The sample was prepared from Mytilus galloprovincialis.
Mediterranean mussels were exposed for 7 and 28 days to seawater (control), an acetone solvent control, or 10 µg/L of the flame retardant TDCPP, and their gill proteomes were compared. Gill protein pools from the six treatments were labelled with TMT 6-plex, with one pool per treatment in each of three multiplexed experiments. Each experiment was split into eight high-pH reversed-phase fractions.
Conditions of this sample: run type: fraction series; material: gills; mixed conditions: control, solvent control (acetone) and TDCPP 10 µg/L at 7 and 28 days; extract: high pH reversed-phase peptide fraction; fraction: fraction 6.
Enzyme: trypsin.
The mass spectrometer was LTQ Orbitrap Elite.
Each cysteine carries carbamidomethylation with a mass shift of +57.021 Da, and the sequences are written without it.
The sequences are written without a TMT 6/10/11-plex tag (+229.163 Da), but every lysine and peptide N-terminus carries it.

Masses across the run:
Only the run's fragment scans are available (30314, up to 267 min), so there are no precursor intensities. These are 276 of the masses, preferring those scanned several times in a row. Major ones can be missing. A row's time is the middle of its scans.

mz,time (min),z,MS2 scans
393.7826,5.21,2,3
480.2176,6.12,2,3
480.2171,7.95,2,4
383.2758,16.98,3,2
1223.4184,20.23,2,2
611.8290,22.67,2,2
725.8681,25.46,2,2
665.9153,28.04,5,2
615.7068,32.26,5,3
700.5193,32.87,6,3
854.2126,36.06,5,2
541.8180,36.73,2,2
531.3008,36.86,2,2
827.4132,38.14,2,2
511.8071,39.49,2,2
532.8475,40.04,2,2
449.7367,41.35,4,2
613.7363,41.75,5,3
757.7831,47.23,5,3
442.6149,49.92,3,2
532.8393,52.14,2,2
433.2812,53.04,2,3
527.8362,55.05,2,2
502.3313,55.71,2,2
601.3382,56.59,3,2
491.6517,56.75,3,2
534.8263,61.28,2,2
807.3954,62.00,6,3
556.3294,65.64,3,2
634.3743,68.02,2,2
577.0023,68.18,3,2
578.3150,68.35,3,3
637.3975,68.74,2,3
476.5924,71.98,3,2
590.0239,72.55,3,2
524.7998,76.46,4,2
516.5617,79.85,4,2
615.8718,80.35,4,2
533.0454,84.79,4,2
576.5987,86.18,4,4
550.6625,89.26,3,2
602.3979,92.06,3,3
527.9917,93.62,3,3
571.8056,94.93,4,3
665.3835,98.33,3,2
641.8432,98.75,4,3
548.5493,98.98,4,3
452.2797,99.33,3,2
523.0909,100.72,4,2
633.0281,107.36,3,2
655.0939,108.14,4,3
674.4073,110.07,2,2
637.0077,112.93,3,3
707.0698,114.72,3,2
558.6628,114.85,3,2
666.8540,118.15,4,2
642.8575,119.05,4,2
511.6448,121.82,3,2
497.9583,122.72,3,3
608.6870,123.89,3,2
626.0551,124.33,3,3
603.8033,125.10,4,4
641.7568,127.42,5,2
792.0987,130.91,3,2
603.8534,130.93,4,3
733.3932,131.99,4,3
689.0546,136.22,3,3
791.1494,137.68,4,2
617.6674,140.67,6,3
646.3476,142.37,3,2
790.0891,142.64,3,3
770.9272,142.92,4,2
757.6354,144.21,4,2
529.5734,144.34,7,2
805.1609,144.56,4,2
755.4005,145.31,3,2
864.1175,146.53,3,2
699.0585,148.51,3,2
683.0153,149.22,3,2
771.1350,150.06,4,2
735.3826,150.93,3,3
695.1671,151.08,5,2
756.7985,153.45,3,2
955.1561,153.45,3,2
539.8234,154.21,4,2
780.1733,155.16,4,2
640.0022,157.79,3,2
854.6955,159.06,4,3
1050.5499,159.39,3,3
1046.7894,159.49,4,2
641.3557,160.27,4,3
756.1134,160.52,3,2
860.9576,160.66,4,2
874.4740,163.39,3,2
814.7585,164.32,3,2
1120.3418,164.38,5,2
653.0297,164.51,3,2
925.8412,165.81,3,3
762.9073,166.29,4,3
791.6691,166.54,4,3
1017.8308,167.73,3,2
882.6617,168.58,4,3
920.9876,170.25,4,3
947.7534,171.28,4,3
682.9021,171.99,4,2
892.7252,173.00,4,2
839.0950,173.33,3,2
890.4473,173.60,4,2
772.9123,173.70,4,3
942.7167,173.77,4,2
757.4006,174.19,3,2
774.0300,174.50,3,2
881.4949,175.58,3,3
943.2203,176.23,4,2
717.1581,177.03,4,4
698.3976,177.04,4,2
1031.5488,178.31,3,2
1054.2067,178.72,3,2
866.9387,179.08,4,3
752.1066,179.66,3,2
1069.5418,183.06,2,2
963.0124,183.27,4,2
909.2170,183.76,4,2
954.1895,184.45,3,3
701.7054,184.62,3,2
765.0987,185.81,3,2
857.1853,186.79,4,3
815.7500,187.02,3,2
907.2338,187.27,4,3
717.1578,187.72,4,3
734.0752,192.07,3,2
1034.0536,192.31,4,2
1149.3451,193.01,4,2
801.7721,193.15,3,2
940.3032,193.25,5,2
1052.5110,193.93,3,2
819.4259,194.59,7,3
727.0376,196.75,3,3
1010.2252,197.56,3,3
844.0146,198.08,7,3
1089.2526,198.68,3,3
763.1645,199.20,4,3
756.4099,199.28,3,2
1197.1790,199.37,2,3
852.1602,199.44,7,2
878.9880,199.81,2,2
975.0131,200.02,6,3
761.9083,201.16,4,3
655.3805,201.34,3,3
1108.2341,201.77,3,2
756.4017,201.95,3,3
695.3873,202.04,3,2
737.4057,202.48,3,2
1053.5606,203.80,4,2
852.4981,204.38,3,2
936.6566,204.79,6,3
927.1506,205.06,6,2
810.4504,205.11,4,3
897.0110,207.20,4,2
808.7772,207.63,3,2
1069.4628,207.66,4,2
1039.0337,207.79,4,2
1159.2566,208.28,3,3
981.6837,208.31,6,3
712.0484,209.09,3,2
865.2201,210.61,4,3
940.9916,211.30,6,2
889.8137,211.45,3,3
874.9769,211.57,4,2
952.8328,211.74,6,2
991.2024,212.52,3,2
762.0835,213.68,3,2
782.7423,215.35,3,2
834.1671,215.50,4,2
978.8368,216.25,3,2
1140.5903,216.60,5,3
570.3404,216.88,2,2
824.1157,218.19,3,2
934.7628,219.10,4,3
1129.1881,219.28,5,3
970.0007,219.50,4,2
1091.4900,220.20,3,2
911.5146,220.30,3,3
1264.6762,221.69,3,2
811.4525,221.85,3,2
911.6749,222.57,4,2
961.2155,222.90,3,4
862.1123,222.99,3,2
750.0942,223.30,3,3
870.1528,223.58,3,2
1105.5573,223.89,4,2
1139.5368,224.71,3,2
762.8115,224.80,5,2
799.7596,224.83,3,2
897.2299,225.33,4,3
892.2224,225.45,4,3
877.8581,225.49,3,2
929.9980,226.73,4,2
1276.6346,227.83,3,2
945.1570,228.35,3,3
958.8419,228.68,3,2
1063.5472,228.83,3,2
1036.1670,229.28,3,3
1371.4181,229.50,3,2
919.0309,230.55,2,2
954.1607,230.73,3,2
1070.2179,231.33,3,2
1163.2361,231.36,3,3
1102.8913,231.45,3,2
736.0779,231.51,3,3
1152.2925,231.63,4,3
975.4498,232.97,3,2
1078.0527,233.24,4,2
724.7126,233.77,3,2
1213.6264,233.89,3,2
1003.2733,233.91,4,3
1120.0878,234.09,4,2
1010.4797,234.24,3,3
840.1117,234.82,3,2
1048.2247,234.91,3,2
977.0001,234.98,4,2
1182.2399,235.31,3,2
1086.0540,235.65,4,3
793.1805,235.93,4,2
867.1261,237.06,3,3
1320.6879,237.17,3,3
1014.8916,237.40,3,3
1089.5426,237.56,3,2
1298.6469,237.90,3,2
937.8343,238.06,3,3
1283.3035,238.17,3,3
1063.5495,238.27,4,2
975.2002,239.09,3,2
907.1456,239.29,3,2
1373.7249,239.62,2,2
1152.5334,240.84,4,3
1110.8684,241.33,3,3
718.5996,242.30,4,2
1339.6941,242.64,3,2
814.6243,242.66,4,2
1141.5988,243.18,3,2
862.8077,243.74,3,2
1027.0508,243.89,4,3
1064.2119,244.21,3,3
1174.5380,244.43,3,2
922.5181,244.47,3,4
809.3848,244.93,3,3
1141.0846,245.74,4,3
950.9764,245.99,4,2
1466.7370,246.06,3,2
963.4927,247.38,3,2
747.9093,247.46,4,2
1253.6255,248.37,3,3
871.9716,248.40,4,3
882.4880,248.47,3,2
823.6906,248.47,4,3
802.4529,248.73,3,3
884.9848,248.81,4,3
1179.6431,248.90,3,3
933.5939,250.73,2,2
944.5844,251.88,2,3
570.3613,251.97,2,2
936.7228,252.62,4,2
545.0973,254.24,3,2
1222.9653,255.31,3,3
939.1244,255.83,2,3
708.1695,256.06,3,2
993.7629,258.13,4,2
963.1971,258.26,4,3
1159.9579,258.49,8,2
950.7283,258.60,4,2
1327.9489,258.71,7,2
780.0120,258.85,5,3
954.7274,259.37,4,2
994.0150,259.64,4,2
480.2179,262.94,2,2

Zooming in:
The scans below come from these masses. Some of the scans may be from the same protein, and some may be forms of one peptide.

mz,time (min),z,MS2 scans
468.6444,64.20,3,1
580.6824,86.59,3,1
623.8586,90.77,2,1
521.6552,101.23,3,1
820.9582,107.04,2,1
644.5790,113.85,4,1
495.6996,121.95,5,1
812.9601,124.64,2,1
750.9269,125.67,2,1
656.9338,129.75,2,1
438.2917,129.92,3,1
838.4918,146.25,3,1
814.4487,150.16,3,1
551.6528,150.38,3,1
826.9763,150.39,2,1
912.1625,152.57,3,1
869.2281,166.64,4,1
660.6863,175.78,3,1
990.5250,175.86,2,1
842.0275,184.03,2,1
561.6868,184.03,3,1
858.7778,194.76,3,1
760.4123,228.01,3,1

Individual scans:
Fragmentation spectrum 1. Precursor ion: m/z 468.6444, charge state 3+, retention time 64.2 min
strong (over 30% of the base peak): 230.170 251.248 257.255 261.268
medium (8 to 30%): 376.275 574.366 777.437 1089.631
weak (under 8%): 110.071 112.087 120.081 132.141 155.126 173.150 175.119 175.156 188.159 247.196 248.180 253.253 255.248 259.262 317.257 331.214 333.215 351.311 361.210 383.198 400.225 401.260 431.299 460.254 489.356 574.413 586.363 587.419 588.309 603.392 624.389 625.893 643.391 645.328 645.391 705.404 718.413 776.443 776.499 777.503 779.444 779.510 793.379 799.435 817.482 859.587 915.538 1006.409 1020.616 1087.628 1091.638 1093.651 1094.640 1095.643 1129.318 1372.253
Matched peaks: 376.275: y1; 401.260: b3^2+; 586.363: y4-17; 587.419: b1; 603.392: y4; 718.413: y5; 817.482: y6
Rank 1: KVDIGGK
Confidence: leaning, 75%

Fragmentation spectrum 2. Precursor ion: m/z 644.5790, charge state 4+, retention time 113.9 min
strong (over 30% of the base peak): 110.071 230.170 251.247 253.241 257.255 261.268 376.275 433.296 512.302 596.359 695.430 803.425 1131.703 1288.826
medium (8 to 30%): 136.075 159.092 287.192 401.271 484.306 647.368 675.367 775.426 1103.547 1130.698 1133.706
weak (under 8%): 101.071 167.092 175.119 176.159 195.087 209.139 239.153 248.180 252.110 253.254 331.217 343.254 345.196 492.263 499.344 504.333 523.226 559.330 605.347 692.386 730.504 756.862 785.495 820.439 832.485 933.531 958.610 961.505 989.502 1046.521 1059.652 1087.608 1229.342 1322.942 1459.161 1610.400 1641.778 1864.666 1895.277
Matched peaks: 101.071: immonium Q; 110.071: immonium H; 136.075: immonium Y; 159.092: immonium W; 167.092: int(GH-28); 195.087: int(GH); 230.170: cleaved tag; 252.110: int(GGH); 287.192: b1; 376.275: y1; 433.296: y2; 484.306: a3; 512.302: b3; 596.359: y3; 647.368: a4; 675.367: b4; 695.430: y4; 775.426: a5; 803.425: b5; 832.485: y5; 933.531: y6; 961.505: a6; 989.502: b6; 1046.521: b7; 1103.547: b8
Rank 1: GPQYQWGGHGVDMTHVYGK
Confidence: confident, 99%

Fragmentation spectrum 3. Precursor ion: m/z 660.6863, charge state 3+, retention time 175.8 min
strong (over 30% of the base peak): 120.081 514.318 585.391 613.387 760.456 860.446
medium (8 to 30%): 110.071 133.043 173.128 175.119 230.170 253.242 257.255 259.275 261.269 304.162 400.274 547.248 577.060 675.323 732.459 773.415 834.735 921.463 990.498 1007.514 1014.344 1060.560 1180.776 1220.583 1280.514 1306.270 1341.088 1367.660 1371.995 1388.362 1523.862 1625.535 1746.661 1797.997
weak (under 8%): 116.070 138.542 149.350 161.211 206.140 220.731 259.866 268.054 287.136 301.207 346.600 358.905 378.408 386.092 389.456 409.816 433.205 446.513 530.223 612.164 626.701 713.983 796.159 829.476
Matched peaks: 120.081: immonium F; 133.043: immonium C(cam); 175.119: y1; 230.170: cleaved tag; 287.136: y2-17; 301.207: b1; 304.162: y2; 400.274: b2; 433.205: y3; 514.318: b3; 530.223: y4-17; 547.248: y4; 585.391: a4; 613.387: b4; 675.323: y11-18^2+; 732.459: a5; 760.456: b5; 773.415: y6; 860.446: y7; 990.498: b7-17; 1007.514: b7; 1060.560: y9; 1220.583: y10; 1367.660: y11
Rank 1: AVNVFCSISLINEER
Confidence: confident, 99%

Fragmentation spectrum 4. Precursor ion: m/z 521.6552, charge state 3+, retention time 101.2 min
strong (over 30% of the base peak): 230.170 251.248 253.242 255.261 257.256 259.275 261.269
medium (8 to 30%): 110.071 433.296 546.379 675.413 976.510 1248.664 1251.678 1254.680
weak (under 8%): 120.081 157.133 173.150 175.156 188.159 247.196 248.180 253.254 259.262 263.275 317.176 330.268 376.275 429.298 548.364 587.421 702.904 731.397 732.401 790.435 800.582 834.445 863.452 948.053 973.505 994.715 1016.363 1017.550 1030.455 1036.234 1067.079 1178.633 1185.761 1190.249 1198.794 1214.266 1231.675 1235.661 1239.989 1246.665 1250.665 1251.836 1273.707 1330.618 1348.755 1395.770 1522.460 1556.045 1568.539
Matched peaks: 230.170: cleaved tag; 376.275: y1; 433.296: y2; 546.379: y3; 587.421: b1; 675.413: y4
Rank 1: KWDELGK
Confidence: fairly confident, 90%

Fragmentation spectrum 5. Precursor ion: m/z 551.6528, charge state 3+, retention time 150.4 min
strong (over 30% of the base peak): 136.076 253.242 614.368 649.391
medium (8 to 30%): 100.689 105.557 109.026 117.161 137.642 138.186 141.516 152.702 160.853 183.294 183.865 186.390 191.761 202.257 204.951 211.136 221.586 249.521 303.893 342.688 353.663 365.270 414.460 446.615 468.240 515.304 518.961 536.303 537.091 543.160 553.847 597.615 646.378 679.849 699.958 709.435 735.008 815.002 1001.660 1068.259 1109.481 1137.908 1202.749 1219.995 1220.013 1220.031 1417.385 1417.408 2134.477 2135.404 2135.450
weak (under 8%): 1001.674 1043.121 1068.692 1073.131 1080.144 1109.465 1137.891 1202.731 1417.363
Matched peaks: 136.076: immonium Y; 515.304: b3; 536.303: y2; 614.368: b4; 649.391: y3
Rank 1: AVDVYQVLCK
Confidence: fairly confident, 90%

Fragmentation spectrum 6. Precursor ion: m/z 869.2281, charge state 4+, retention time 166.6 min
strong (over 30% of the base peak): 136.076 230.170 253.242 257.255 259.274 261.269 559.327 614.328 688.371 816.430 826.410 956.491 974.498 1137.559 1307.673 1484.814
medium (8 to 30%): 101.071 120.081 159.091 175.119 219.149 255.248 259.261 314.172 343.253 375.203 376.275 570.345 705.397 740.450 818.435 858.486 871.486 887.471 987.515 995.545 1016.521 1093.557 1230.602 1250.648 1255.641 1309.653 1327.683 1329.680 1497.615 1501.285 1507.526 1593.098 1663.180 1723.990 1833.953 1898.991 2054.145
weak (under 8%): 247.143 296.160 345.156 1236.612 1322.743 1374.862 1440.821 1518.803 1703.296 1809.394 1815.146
Matched peaks: 101.071: immonium Q; 120.081: immonium F; 136.076: immonium Y; 230.170: cleaved tag; 343.253: b1; 559.327: b3; 570.345: int(PKD); 614.328: y4; 688.371: b4; 705.397: y9-18^2+; 816.430: b5; 826.410: y6; 871.486: int(PKDGPF); 887.471: b6; 956.491: b7-18; 974.498: b7; 995.545: b14^2+; 1137.559: b8; 1250.648: b9; 1307.673: b10; 1484.814: y10; 2054.145: y13
Rank 1: LTDEQASYLGLPKDGPFKPDIYRY
Confidence: confident, 99%

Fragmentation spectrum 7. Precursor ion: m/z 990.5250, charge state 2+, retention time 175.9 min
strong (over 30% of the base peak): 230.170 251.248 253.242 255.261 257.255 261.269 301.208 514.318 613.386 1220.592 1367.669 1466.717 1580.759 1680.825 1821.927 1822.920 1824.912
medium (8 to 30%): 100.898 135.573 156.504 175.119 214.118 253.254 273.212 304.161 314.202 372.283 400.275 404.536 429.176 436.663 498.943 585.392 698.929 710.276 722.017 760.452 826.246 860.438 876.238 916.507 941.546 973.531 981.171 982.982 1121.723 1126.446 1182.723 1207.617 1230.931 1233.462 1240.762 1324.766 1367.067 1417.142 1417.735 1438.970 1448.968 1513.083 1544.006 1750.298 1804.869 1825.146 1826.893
The same neutral mass as scan 3, in a different charge state and at about the same time. The peaks in common include that scan's b3, b4, b5, y1, y2, y7, y10 and y11.
Matched peaks: 175.119: y1; 230.170: cleaved tag; 273.212: a1; 301.208: b1; 304.161: y2; 372.283: a2; 400.275: b2; 514.318: b3; 585.392: a4; 613.386: b4; 760.452: b5; 860.438: y7; 973.531: y8; 1220.592: y10; 1367.669: y11; 1466.717: y12; 1580.759: y13
Rank 1: AVNVFCSISLINEER
Confidence: confident, 99%

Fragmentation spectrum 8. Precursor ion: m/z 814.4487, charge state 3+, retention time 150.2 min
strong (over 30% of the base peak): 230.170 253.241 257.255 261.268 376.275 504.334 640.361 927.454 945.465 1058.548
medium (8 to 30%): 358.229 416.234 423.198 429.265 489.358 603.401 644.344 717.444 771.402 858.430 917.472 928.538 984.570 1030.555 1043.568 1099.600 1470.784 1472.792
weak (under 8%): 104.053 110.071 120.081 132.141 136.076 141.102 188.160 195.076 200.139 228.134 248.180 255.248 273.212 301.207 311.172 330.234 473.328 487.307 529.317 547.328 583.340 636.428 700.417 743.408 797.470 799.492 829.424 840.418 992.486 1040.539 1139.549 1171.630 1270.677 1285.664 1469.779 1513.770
Matched peaks: 104.053: immonium M; 200.139: int(IN-28); 228.134: int(IN); 230.170: cleaved tag; 311.172: int(PNV); 330.234: a1; 358.229: b1; 376.275: y1; 429.265: b2; 487.307: y2-17; 504.334: y2; 583.340: b4; 603.401: y3; 640.361: b5; 700.417: y4-17; 717.444: y4; 743.408: a6; 771.402: b6; 797.470: y5-17; 840.418: b7-18; 858.430: b7; 917.472: a8; 927.454: b8-18; 928.538: y6; 945.465: b8; 1030.555: a9; 1040.539: b9-18; 1043.568: y7; 1058.548: b9; 1171.630: b10; 1285.664: b11
Rank 1: QAPGGMSSLINLDNPNVQK
Confidence: confident, 99%

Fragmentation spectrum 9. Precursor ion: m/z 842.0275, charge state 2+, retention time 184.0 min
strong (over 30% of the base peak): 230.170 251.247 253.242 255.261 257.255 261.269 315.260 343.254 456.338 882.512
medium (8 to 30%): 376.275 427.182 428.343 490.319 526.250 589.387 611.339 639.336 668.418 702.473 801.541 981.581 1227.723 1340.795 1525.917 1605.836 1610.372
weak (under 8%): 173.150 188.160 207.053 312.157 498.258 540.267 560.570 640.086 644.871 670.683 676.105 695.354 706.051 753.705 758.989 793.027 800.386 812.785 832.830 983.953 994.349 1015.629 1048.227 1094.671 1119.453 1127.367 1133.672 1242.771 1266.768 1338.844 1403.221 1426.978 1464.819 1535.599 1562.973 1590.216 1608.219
Matched peaks: 230.170: cleaved tag; 312.157: int(PDV); 315.260: a1; 343.254: b1; 376.275: y1; 427.182: int(PDVD); 428.343: a2; 456.338: b2; 490.319: y2; 526.250: int(PDVDV); 589.387: y3; 639.336: int(PDVDVL); 668.418: b4; 702.473: y4; 801.541: y5; 882.512: b6; 981.581: b7; 1015.629: y7; 1094.671: b8; 1227.723: y9; 1340.795: y10
Rank 1: ILPDVDVLVNK
Confidence: confident, 99%

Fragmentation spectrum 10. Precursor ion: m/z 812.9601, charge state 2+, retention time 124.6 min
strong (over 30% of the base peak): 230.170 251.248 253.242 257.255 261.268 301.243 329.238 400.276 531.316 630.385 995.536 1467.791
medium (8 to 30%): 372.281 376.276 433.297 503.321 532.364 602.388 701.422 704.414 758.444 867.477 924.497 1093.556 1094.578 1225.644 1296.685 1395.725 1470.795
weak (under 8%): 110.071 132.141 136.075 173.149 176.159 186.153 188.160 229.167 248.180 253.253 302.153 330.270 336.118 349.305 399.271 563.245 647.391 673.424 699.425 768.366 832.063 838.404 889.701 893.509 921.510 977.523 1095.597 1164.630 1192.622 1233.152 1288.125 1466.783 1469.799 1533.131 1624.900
Matched peaks: 136.075: immonium Y; 230.170: cleaved tag; 301.243: a1; 302.153: int(AMV); 329.238: b1; 336.118: int(YGD); 372.281: a2; 376.276: y1; 400.276: b2; 433.297: y2; 503.321: a3; 531.316: b3; 532.364: y3; 602.388: a4; 630.385: b4; 647.391: y4; 673.424: a5; 701.422: b5; 704.414: y5; 758.444: b6; 867.477: y6; 893.509: a7; 921.510: b7; 924.497: y7; 977.523: y8-18; 995.536: y8; 1093.556: b9; 1164.630: a10; 1192.622: b10; 1225.644: y10; 1296.685: y11
Rank 1: VAMVAGYGDVGK
Confidence: confident, 99%

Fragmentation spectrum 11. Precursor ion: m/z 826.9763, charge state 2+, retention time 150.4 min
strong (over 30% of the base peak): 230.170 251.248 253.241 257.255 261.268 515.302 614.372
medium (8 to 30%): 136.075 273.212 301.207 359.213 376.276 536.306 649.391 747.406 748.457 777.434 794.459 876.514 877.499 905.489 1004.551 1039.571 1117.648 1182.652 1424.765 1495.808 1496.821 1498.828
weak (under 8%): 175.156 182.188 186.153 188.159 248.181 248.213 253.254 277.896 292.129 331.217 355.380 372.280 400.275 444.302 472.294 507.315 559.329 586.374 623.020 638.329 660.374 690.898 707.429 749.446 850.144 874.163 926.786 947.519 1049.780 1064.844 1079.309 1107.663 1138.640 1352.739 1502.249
Same neutral mass as scan 5, at another charge and at about the same time. The peaks in common include scan 5's b3, b4, y2 and y3.
Matched peaks: 136.075: immonium Y; 230.170: cleaved tag; 273.212: a1; 301.207: b1; 372.280: a2; 376.276: y1; 400.275: b2; 515.302: b3; 536.306: y2; 586.374: a4; 614.372: b4; 649.391: y3; 748.457: y4; 777.434: b5; 876.514: y5; 877.499: a6; 905.489: b6; 1004.551: b7; 1039.571: y6; 1117.648: b8; 1138.640: y7; 1352.739: y9
Rank 1: AVDVYQVLCK
Confidence: confident, 99%

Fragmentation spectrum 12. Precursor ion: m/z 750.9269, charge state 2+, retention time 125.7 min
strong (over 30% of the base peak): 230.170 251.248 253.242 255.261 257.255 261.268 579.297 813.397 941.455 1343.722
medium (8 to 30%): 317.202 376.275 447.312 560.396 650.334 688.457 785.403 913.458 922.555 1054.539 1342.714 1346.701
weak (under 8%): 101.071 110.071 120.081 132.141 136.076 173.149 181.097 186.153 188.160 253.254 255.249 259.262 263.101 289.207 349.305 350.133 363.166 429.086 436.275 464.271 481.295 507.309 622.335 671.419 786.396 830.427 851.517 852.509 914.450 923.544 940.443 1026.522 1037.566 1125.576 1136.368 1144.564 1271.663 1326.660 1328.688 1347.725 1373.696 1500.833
Matched peaks: 101.071: immonium Q; 120.081: immonium F; 136.076: immonium Y; 230.170: cleaved tag; 289.207: a1; 317.202: b1; 350.133: int(DAY); 363.166: int(AYQ); 376.275: y1; 436.275: a2; 447.312: y2; 464.271: b2; 560.396: y3; 579.297: b3; 622.335: a4; 650.334: b4; 688.457: y4; 785.403: a5; 813.397: b5; 851.517: y5; 913.458: a6; 922.555: y6; 941.455: b6; 1054.539: b7; 1125.576: b8
Rank 1: SFDAYQLAK
Confidence: confident, 99%

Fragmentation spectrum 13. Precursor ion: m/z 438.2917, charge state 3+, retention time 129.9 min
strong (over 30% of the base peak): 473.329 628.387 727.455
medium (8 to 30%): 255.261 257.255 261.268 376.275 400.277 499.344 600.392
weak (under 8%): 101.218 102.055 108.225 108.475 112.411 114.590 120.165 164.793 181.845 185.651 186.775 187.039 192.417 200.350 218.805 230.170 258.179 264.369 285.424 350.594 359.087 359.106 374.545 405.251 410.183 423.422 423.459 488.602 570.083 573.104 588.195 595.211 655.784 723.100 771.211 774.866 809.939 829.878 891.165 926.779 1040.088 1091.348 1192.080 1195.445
Matched peaks: 102.055: immonium E; 230.170: cleaved tag; 376.275: y1; 400.277: b2; 473.329: y2; 499.344: b3; 600.392: a4; 628.387: b4; 727.455: b5
Rank 1: IGVEVLPK
Confidence: confident, 99%

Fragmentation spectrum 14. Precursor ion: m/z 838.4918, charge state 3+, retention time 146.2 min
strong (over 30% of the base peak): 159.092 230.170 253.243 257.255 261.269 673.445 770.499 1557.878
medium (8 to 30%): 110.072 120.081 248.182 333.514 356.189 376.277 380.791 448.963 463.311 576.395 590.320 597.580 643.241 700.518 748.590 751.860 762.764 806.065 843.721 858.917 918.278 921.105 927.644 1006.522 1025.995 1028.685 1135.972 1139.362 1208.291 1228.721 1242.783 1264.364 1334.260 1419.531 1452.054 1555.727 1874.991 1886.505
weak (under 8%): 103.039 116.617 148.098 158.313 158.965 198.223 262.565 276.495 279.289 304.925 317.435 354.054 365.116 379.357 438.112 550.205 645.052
Matched peaks: 159.092: immonium W; 230.170: cleaved tag; 376.277: y1; 463.311: y2; 576.395: y3; 673.445: y4; 700.518: b2; 770.499: y5; 927.644: b4; 1028.685: b5; 1242.783: b7; 1557.878: b10
Rank 1: LKVQTVN[Deamidated]GEEWPPLSK
Confidence: fairly confident, 90%

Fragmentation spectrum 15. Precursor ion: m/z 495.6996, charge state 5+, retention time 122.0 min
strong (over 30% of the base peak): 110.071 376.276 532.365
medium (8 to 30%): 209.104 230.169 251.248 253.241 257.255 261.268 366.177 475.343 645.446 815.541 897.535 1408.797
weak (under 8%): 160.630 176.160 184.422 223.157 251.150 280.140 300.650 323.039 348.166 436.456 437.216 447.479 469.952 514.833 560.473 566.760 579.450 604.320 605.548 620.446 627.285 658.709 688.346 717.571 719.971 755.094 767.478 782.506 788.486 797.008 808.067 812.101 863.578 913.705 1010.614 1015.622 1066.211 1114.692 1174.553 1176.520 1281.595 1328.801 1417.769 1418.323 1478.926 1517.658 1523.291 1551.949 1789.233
Matched peaks: 110.071: immonium H; 209.104: int(AH); 223.157: int(HL-28); 230.169: cleaved tag; 251.150: int(HL); 280.140: int(AAH); 366.177: int(HLD); 376.276: y1; 437.216: int(AHLD); 475.343: y2; 532.365: y3; 645.446: y4; 782.506: y5; 815.541: b3; 897.535: y6; 1010.614: y7; 1015.622: b5; 1114.692: b6
Rank 1: KLDEAVAAAHLDHLGVK
Confidence: confident, 99%

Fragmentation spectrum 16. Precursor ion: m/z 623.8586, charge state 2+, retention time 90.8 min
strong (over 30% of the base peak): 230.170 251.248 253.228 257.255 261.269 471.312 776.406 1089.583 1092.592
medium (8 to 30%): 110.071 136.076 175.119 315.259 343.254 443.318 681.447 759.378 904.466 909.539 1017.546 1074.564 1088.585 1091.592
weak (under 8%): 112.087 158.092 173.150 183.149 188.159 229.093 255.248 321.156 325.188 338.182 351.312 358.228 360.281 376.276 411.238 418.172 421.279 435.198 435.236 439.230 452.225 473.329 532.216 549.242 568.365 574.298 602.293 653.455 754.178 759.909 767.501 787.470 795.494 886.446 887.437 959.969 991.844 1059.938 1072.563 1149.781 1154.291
Matched peaks: 112.087: immonium R-17; 136.076: immonium Y; 158.092: y1-17; 175.119: y1; 230.170: cleaved tag; 315.259: a1; 321.156: y2-17; 325.188: int(PLN); 338.182: y2; 343.254: b1; 435.198: y3-17; 439.230: int(PLNN); 443.318: a2; 452.225: y3; 471.312: b2; 549.242: y4-17; 568.365: b3; 602.293: int(PLNNY); 653.455: a4; 681.447: b4; 759.378: y6-17; 767.501: a5; 776.406: y6; 795.494: b5; 887.437: y7-17; 904.466: y7; 909.539: b6
Rank 1: LQPLNNYR
Confidence: confident, 99%

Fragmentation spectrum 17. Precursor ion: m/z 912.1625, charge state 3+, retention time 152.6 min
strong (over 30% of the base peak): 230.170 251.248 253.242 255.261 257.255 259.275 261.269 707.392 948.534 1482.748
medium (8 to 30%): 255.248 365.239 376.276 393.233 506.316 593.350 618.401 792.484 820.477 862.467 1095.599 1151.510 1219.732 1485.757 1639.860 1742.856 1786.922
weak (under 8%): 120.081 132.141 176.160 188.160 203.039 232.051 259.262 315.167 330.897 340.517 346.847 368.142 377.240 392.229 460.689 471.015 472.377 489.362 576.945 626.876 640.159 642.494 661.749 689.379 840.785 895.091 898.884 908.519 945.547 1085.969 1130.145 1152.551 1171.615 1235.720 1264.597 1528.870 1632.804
Matched peaks: 120.081: immonium F; 230.170: cleaved tag; 315.167: int(LSN); 365.239: a1; 376.276: y1; 393.233: b1; 489.362: y2; 506.316: b2; 593.350: b3; 618.401: y3; 689.379: b4-18; 707.392: b4; 792.484: a5; 820.477: b5; 862.467: y5; 948.534: b6; 1095.599: b7; 1171.615: y15^2+; 1219.732: y6; 1639.860: y9
Rank 1: YLSNIQFPYCKEDEIK
Confidence: confident, 99%

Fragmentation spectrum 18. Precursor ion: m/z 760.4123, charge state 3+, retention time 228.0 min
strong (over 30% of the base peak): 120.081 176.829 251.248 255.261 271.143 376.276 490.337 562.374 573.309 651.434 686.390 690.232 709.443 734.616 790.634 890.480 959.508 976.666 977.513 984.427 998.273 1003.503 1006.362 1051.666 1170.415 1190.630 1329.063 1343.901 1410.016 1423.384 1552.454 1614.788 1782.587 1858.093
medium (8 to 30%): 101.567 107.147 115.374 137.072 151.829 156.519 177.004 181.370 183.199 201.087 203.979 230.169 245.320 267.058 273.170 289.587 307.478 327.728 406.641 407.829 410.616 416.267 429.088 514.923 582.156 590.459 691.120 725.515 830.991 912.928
Matched peaks: 120.081: immonium F; 230.169: cleaved tag; 376.276: y1; 416.267: a2; 562.374: y3; 573.309: b3; 686.390: b4; 709.443: y4; 890.480: b6; 959.508: b7-18; 977.513: b7
Rank 1: VDEIFGSITESYFSVK
Confidence: fairly confident, 90%

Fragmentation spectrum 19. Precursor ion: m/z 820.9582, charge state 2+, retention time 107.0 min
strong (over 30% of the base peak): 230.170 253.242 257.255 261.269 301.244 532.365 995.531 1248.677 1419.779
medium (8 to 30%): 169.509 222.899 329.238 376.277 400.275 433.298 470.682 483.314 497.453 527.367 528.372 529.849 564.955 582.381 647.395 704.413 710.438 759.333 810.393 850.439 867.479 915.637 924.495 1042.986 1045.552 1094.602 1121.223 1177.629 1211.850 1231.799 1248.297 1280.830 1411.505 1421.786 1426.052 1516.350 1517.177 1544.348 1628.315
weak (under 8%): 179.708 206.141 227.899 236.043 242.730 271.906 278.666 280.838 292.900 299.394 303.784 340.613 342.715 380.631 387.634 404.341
Relative to scan 10, this peptide measures about 16.00 Da heavier. The peaks in common include that scan's y1, y2, y3, y4, y5, y6, y7 and y8.
Matched peaks: 230.170: cleaved tag; 301.244: a1; 329.238: b1; 376.277: y1; 400.275: b2; 433.298: y2; 483.314: b3-64; 532.365: y3; 582.381: b4-64; 647.395: y4; 704.413: y5; 710.438: b6-64; 850.439: y6-17; 867.479: y6; 924.495: y7; 995.531: y8; 1045.552: b9-64; 1094.602: y9; 1248.677: y11-64
Rank 1: VAM[Oxidation]VAGYGDVGK
Confidence: confident, 99%

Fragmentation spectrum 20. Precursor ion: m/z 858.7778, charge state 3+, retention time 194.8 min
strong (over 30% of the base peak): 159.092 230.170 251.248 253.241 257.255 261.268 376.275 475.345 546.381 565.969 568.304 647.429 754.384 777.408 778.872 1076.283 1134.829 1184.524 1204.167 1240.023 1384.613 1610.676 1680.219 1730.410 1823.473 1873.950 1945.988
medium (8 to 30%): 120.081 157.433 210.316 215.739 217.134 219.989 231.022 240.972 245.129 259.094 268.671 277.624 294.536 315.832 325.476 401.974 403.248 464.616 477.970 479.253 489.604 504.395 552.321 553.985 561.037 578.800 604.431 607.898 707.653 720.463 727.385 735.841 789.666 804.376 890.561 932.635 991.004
Matched peaks: 120.081: immonium F; 159.092: immonium W; 230.170: cleaved tag; 376.275: y1; 403.248: a2; 475.345: y2; 546.381: y3; 568.304: b3; 647.429: y4; 754.384: b4; 1184.524: b7; 1384.613: b9
Rank 1: NSHWWEDAEPFWITAVK
Confidence: confident, 99%

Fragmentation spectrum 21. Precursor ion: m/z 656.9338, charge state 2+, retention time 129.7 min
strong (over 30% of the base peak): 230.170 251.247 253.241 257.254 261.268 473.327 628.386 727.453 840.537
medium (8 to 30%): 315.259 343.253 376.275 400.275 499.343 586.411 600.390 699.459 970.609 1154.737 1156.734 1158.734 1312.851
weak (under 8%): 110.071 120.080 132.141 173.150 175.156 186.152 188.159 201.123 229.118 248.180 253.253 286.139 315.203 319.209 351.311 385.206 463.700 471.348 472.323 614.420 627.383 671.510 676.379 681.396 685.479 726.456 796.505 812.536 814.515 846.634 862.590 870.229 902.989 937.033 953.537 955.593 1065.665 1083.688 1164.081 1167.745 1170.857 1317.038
The same neutral mass as scan 13, in a different charge state and at about the same time. Shared peaks include scan 13's b2, b3, b4, b5, y1 and y2.
Matched peaks: 230.170: cleaved tag; 286.139: int(GVE); 315.259: a1; 343.253: b1; 376.275: y1; 385.206: int(GVEV); 400.275: b2; 471.348: a3; 473.327: y2; 499.343: b3; 586.411: y3; 600.390: a4; 628.386: b4; 685.479: y4; 699.459: a5; 727.453: b5; 796.505: y5-18; 814.515: y5; 840.537: b6; 970.609: y7; 1312.851: parent
Rank 1: IGVEVLPK
Confidence: confident, 99%

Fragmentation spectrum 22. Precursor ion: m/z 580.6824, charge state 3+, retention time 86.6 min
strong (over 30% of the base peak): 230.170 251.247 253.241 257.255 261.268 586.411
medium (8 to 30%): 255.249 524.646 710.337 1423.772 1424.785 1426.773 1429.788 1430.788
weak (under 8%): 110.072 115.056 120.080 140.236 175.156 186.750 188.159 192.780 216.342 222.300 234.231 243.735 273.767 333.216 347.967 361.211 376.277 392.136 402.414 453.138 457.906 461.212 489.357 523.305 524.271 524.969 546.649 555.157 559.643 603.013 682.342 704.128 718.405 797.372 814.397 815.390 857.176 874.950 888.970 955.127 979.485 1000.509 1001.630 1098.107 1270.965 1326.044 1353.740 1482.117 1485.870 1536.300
Matched peaks: 230.170: cleaved tag; 333.216: a1; 361.211: b1; 376.277: y1; 489.357: y2; 524.271: b2; 586.411: y3; 682.342: a4; 710.337: b4; 797.372: b5
Rank 1: MYGESKPLK
Confidence: fairly confident, 90%

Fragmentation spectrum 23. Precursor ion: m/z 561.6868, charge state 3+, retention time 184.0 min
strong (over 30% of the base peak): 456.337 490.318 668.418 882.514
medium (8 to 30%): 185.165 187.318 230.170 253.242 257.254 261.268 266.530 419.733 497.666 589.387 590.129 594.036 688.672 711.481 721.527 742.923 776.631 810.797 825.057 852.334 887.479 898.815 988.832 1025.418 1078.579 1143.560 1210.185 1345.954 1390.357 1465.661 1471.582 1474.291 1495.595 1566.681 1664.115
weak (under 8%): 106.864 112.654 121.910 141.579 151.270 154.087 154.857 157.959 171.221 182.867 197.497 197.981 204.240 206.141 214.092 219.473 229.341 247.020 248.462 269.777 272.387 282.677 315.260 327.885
The same neutral mass as scan 9, in a different charge state and at about the same time. Recurring here: that scan's b2, b4, b6, y2 and y3.
Matched peaks: 230.170: cleaved tag; 315.260: a1; 456.337: b2; 490.318: y2; 589.387: y3; 668.418: b4; 882.514: b6
Rank 1: ILPDVDVLVNK
Confidence: confident, 98%

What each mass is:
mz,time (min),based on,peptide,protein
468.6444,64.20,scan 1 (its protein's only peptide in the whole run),KVDIGGK (uncertain),"Uncharacterized protein (A0A8B6DN22), if the peptide is right (rests on one peptide)"
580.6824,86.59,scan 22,MYGESKPLK,Adenosylhomocysteinase (A0A8B6DSL8)
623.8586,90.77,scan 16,LQPLNNYR,prostaglandin-endoperoxide synthase (A0A8B6H908)
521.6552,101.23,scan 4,KWDELGK,Uncharacterized protein (A0A8B6GLU9)
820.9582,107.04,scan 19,VAM[Oxidation]VAGYGDVGK,Adenosylhomocysteinase (A0A8B6DSL8)
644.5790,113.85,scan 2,GPQYQWGGHGVDMTHVYGK,prostaglandin-endoperoxide synthase (A0A8B6H908)
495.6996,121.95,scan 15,KLDEAVAAAHLDHLGVK,Adenosylhomocysteinase (A0A8B6DSL8)
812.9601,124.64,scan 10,VAMVAGYGDVGK,Adenosylhomocysteinase (A0A8B6DSL8)
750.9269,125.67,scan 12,SFDAYQLAK,RRM domain-containing protein (A0A8B6BZT7)
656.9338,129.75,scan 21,IGVEVLPK,Adenosylhomocysteinase (A0A8B6DSL8)
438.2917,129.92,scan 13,IGVEVLPK,Adenosylhomocysteinase (A0A8B6DSL8)
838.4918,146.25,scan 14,LKVQTVN[Deamidated]GEEWPPLSK,prostaglandin-endoperoxide synthase (A0A8B6H908)
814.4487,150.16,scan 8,QAPGGMSSLINLDNPNVQK,RRM domain-containing protein (A0A8B6BZT7)
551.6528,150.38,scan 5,AVDVYQVLCK,glycerophosphocholine cholinephosphodiesterase (A0A8B6FLB8)
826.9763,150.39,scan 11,AVDVYQVLCK,glycerophosphocholine cholinephosphodiesterase (A0A8B6FLB8)
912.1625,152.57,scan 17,YLSNIQFPYCKEDEIK,Uncharacterized protein (A0A8B6GLU9)
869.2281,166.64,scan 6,LTDEQASYLGLPKDGPFKPDIYRY,Adenosylhomocysteinase (A0A8B6DSL8)
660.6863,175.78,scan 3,AVNVFCSISLINEER,RRM domain-containing protein (A0A8B6BZT7)
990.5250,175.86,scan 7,AVNVFCSISLINEER,RRM domain-containing protein (A0A8B6BZT7)
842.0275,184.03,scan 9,ILPDVDVLVNK,prostaglandin-endoperoxide synthase (A0A8B6H908)
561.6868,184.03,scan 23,ILPDVDVLVNK,prostaglandin-endoperoxide synthase (A0A8B6H908)
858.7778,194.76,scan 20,NSHWWEDAEPFWITAVK,glycerophosphocholine cholinephosphodiesterase (A0A8B6FLB8)
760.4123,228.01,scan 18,VDEIFGSITESYFSVK,H/ACA ribonucleoprotein complex subunit (A0A8B6EHI7)

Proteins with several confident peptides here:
- Scans 2, 9, 14, 16 and 23: 4 peptides of prostaglandin-endoperoxide synthase (MGAL_10B072841, A0A8B6H908). These scans cover residues 157-167, 204-222, 238-253 and 444-451 of its 584 residues.
- Scans 3, 7, 8 and 12: 3 peptides of RRM domain-containing protein (MGAL_10B020971, A0A8B6BZT7). These scans cover residues 386-400, 457-465 and 595-613 of its 705 residues.
- Scans 4 and 17: 2 peptides of Uncharacterized protein (MGAL_10B066915, A0A8B6GLU9). These scans cover residues 204-210 and 243-258 of its 369 residues.
- Scans 5, 11 and 20: 2 peptides of glycerophosphocholine cholinephosphodiesterase (MGAL_10B033497, A0A8B6FLB8). These scans cover residues 25-41 and 289-298 of its 319 residues.
- Scans 6, 10, 13, 15, 19, 21 and 22: 5 peptides of Adenosylhomocysteinase (MGAL_10B091492, A0A8B6DSL8). These scans cover residues 38-46, 216-227, 382-406 and 410-433 of its 433 residues.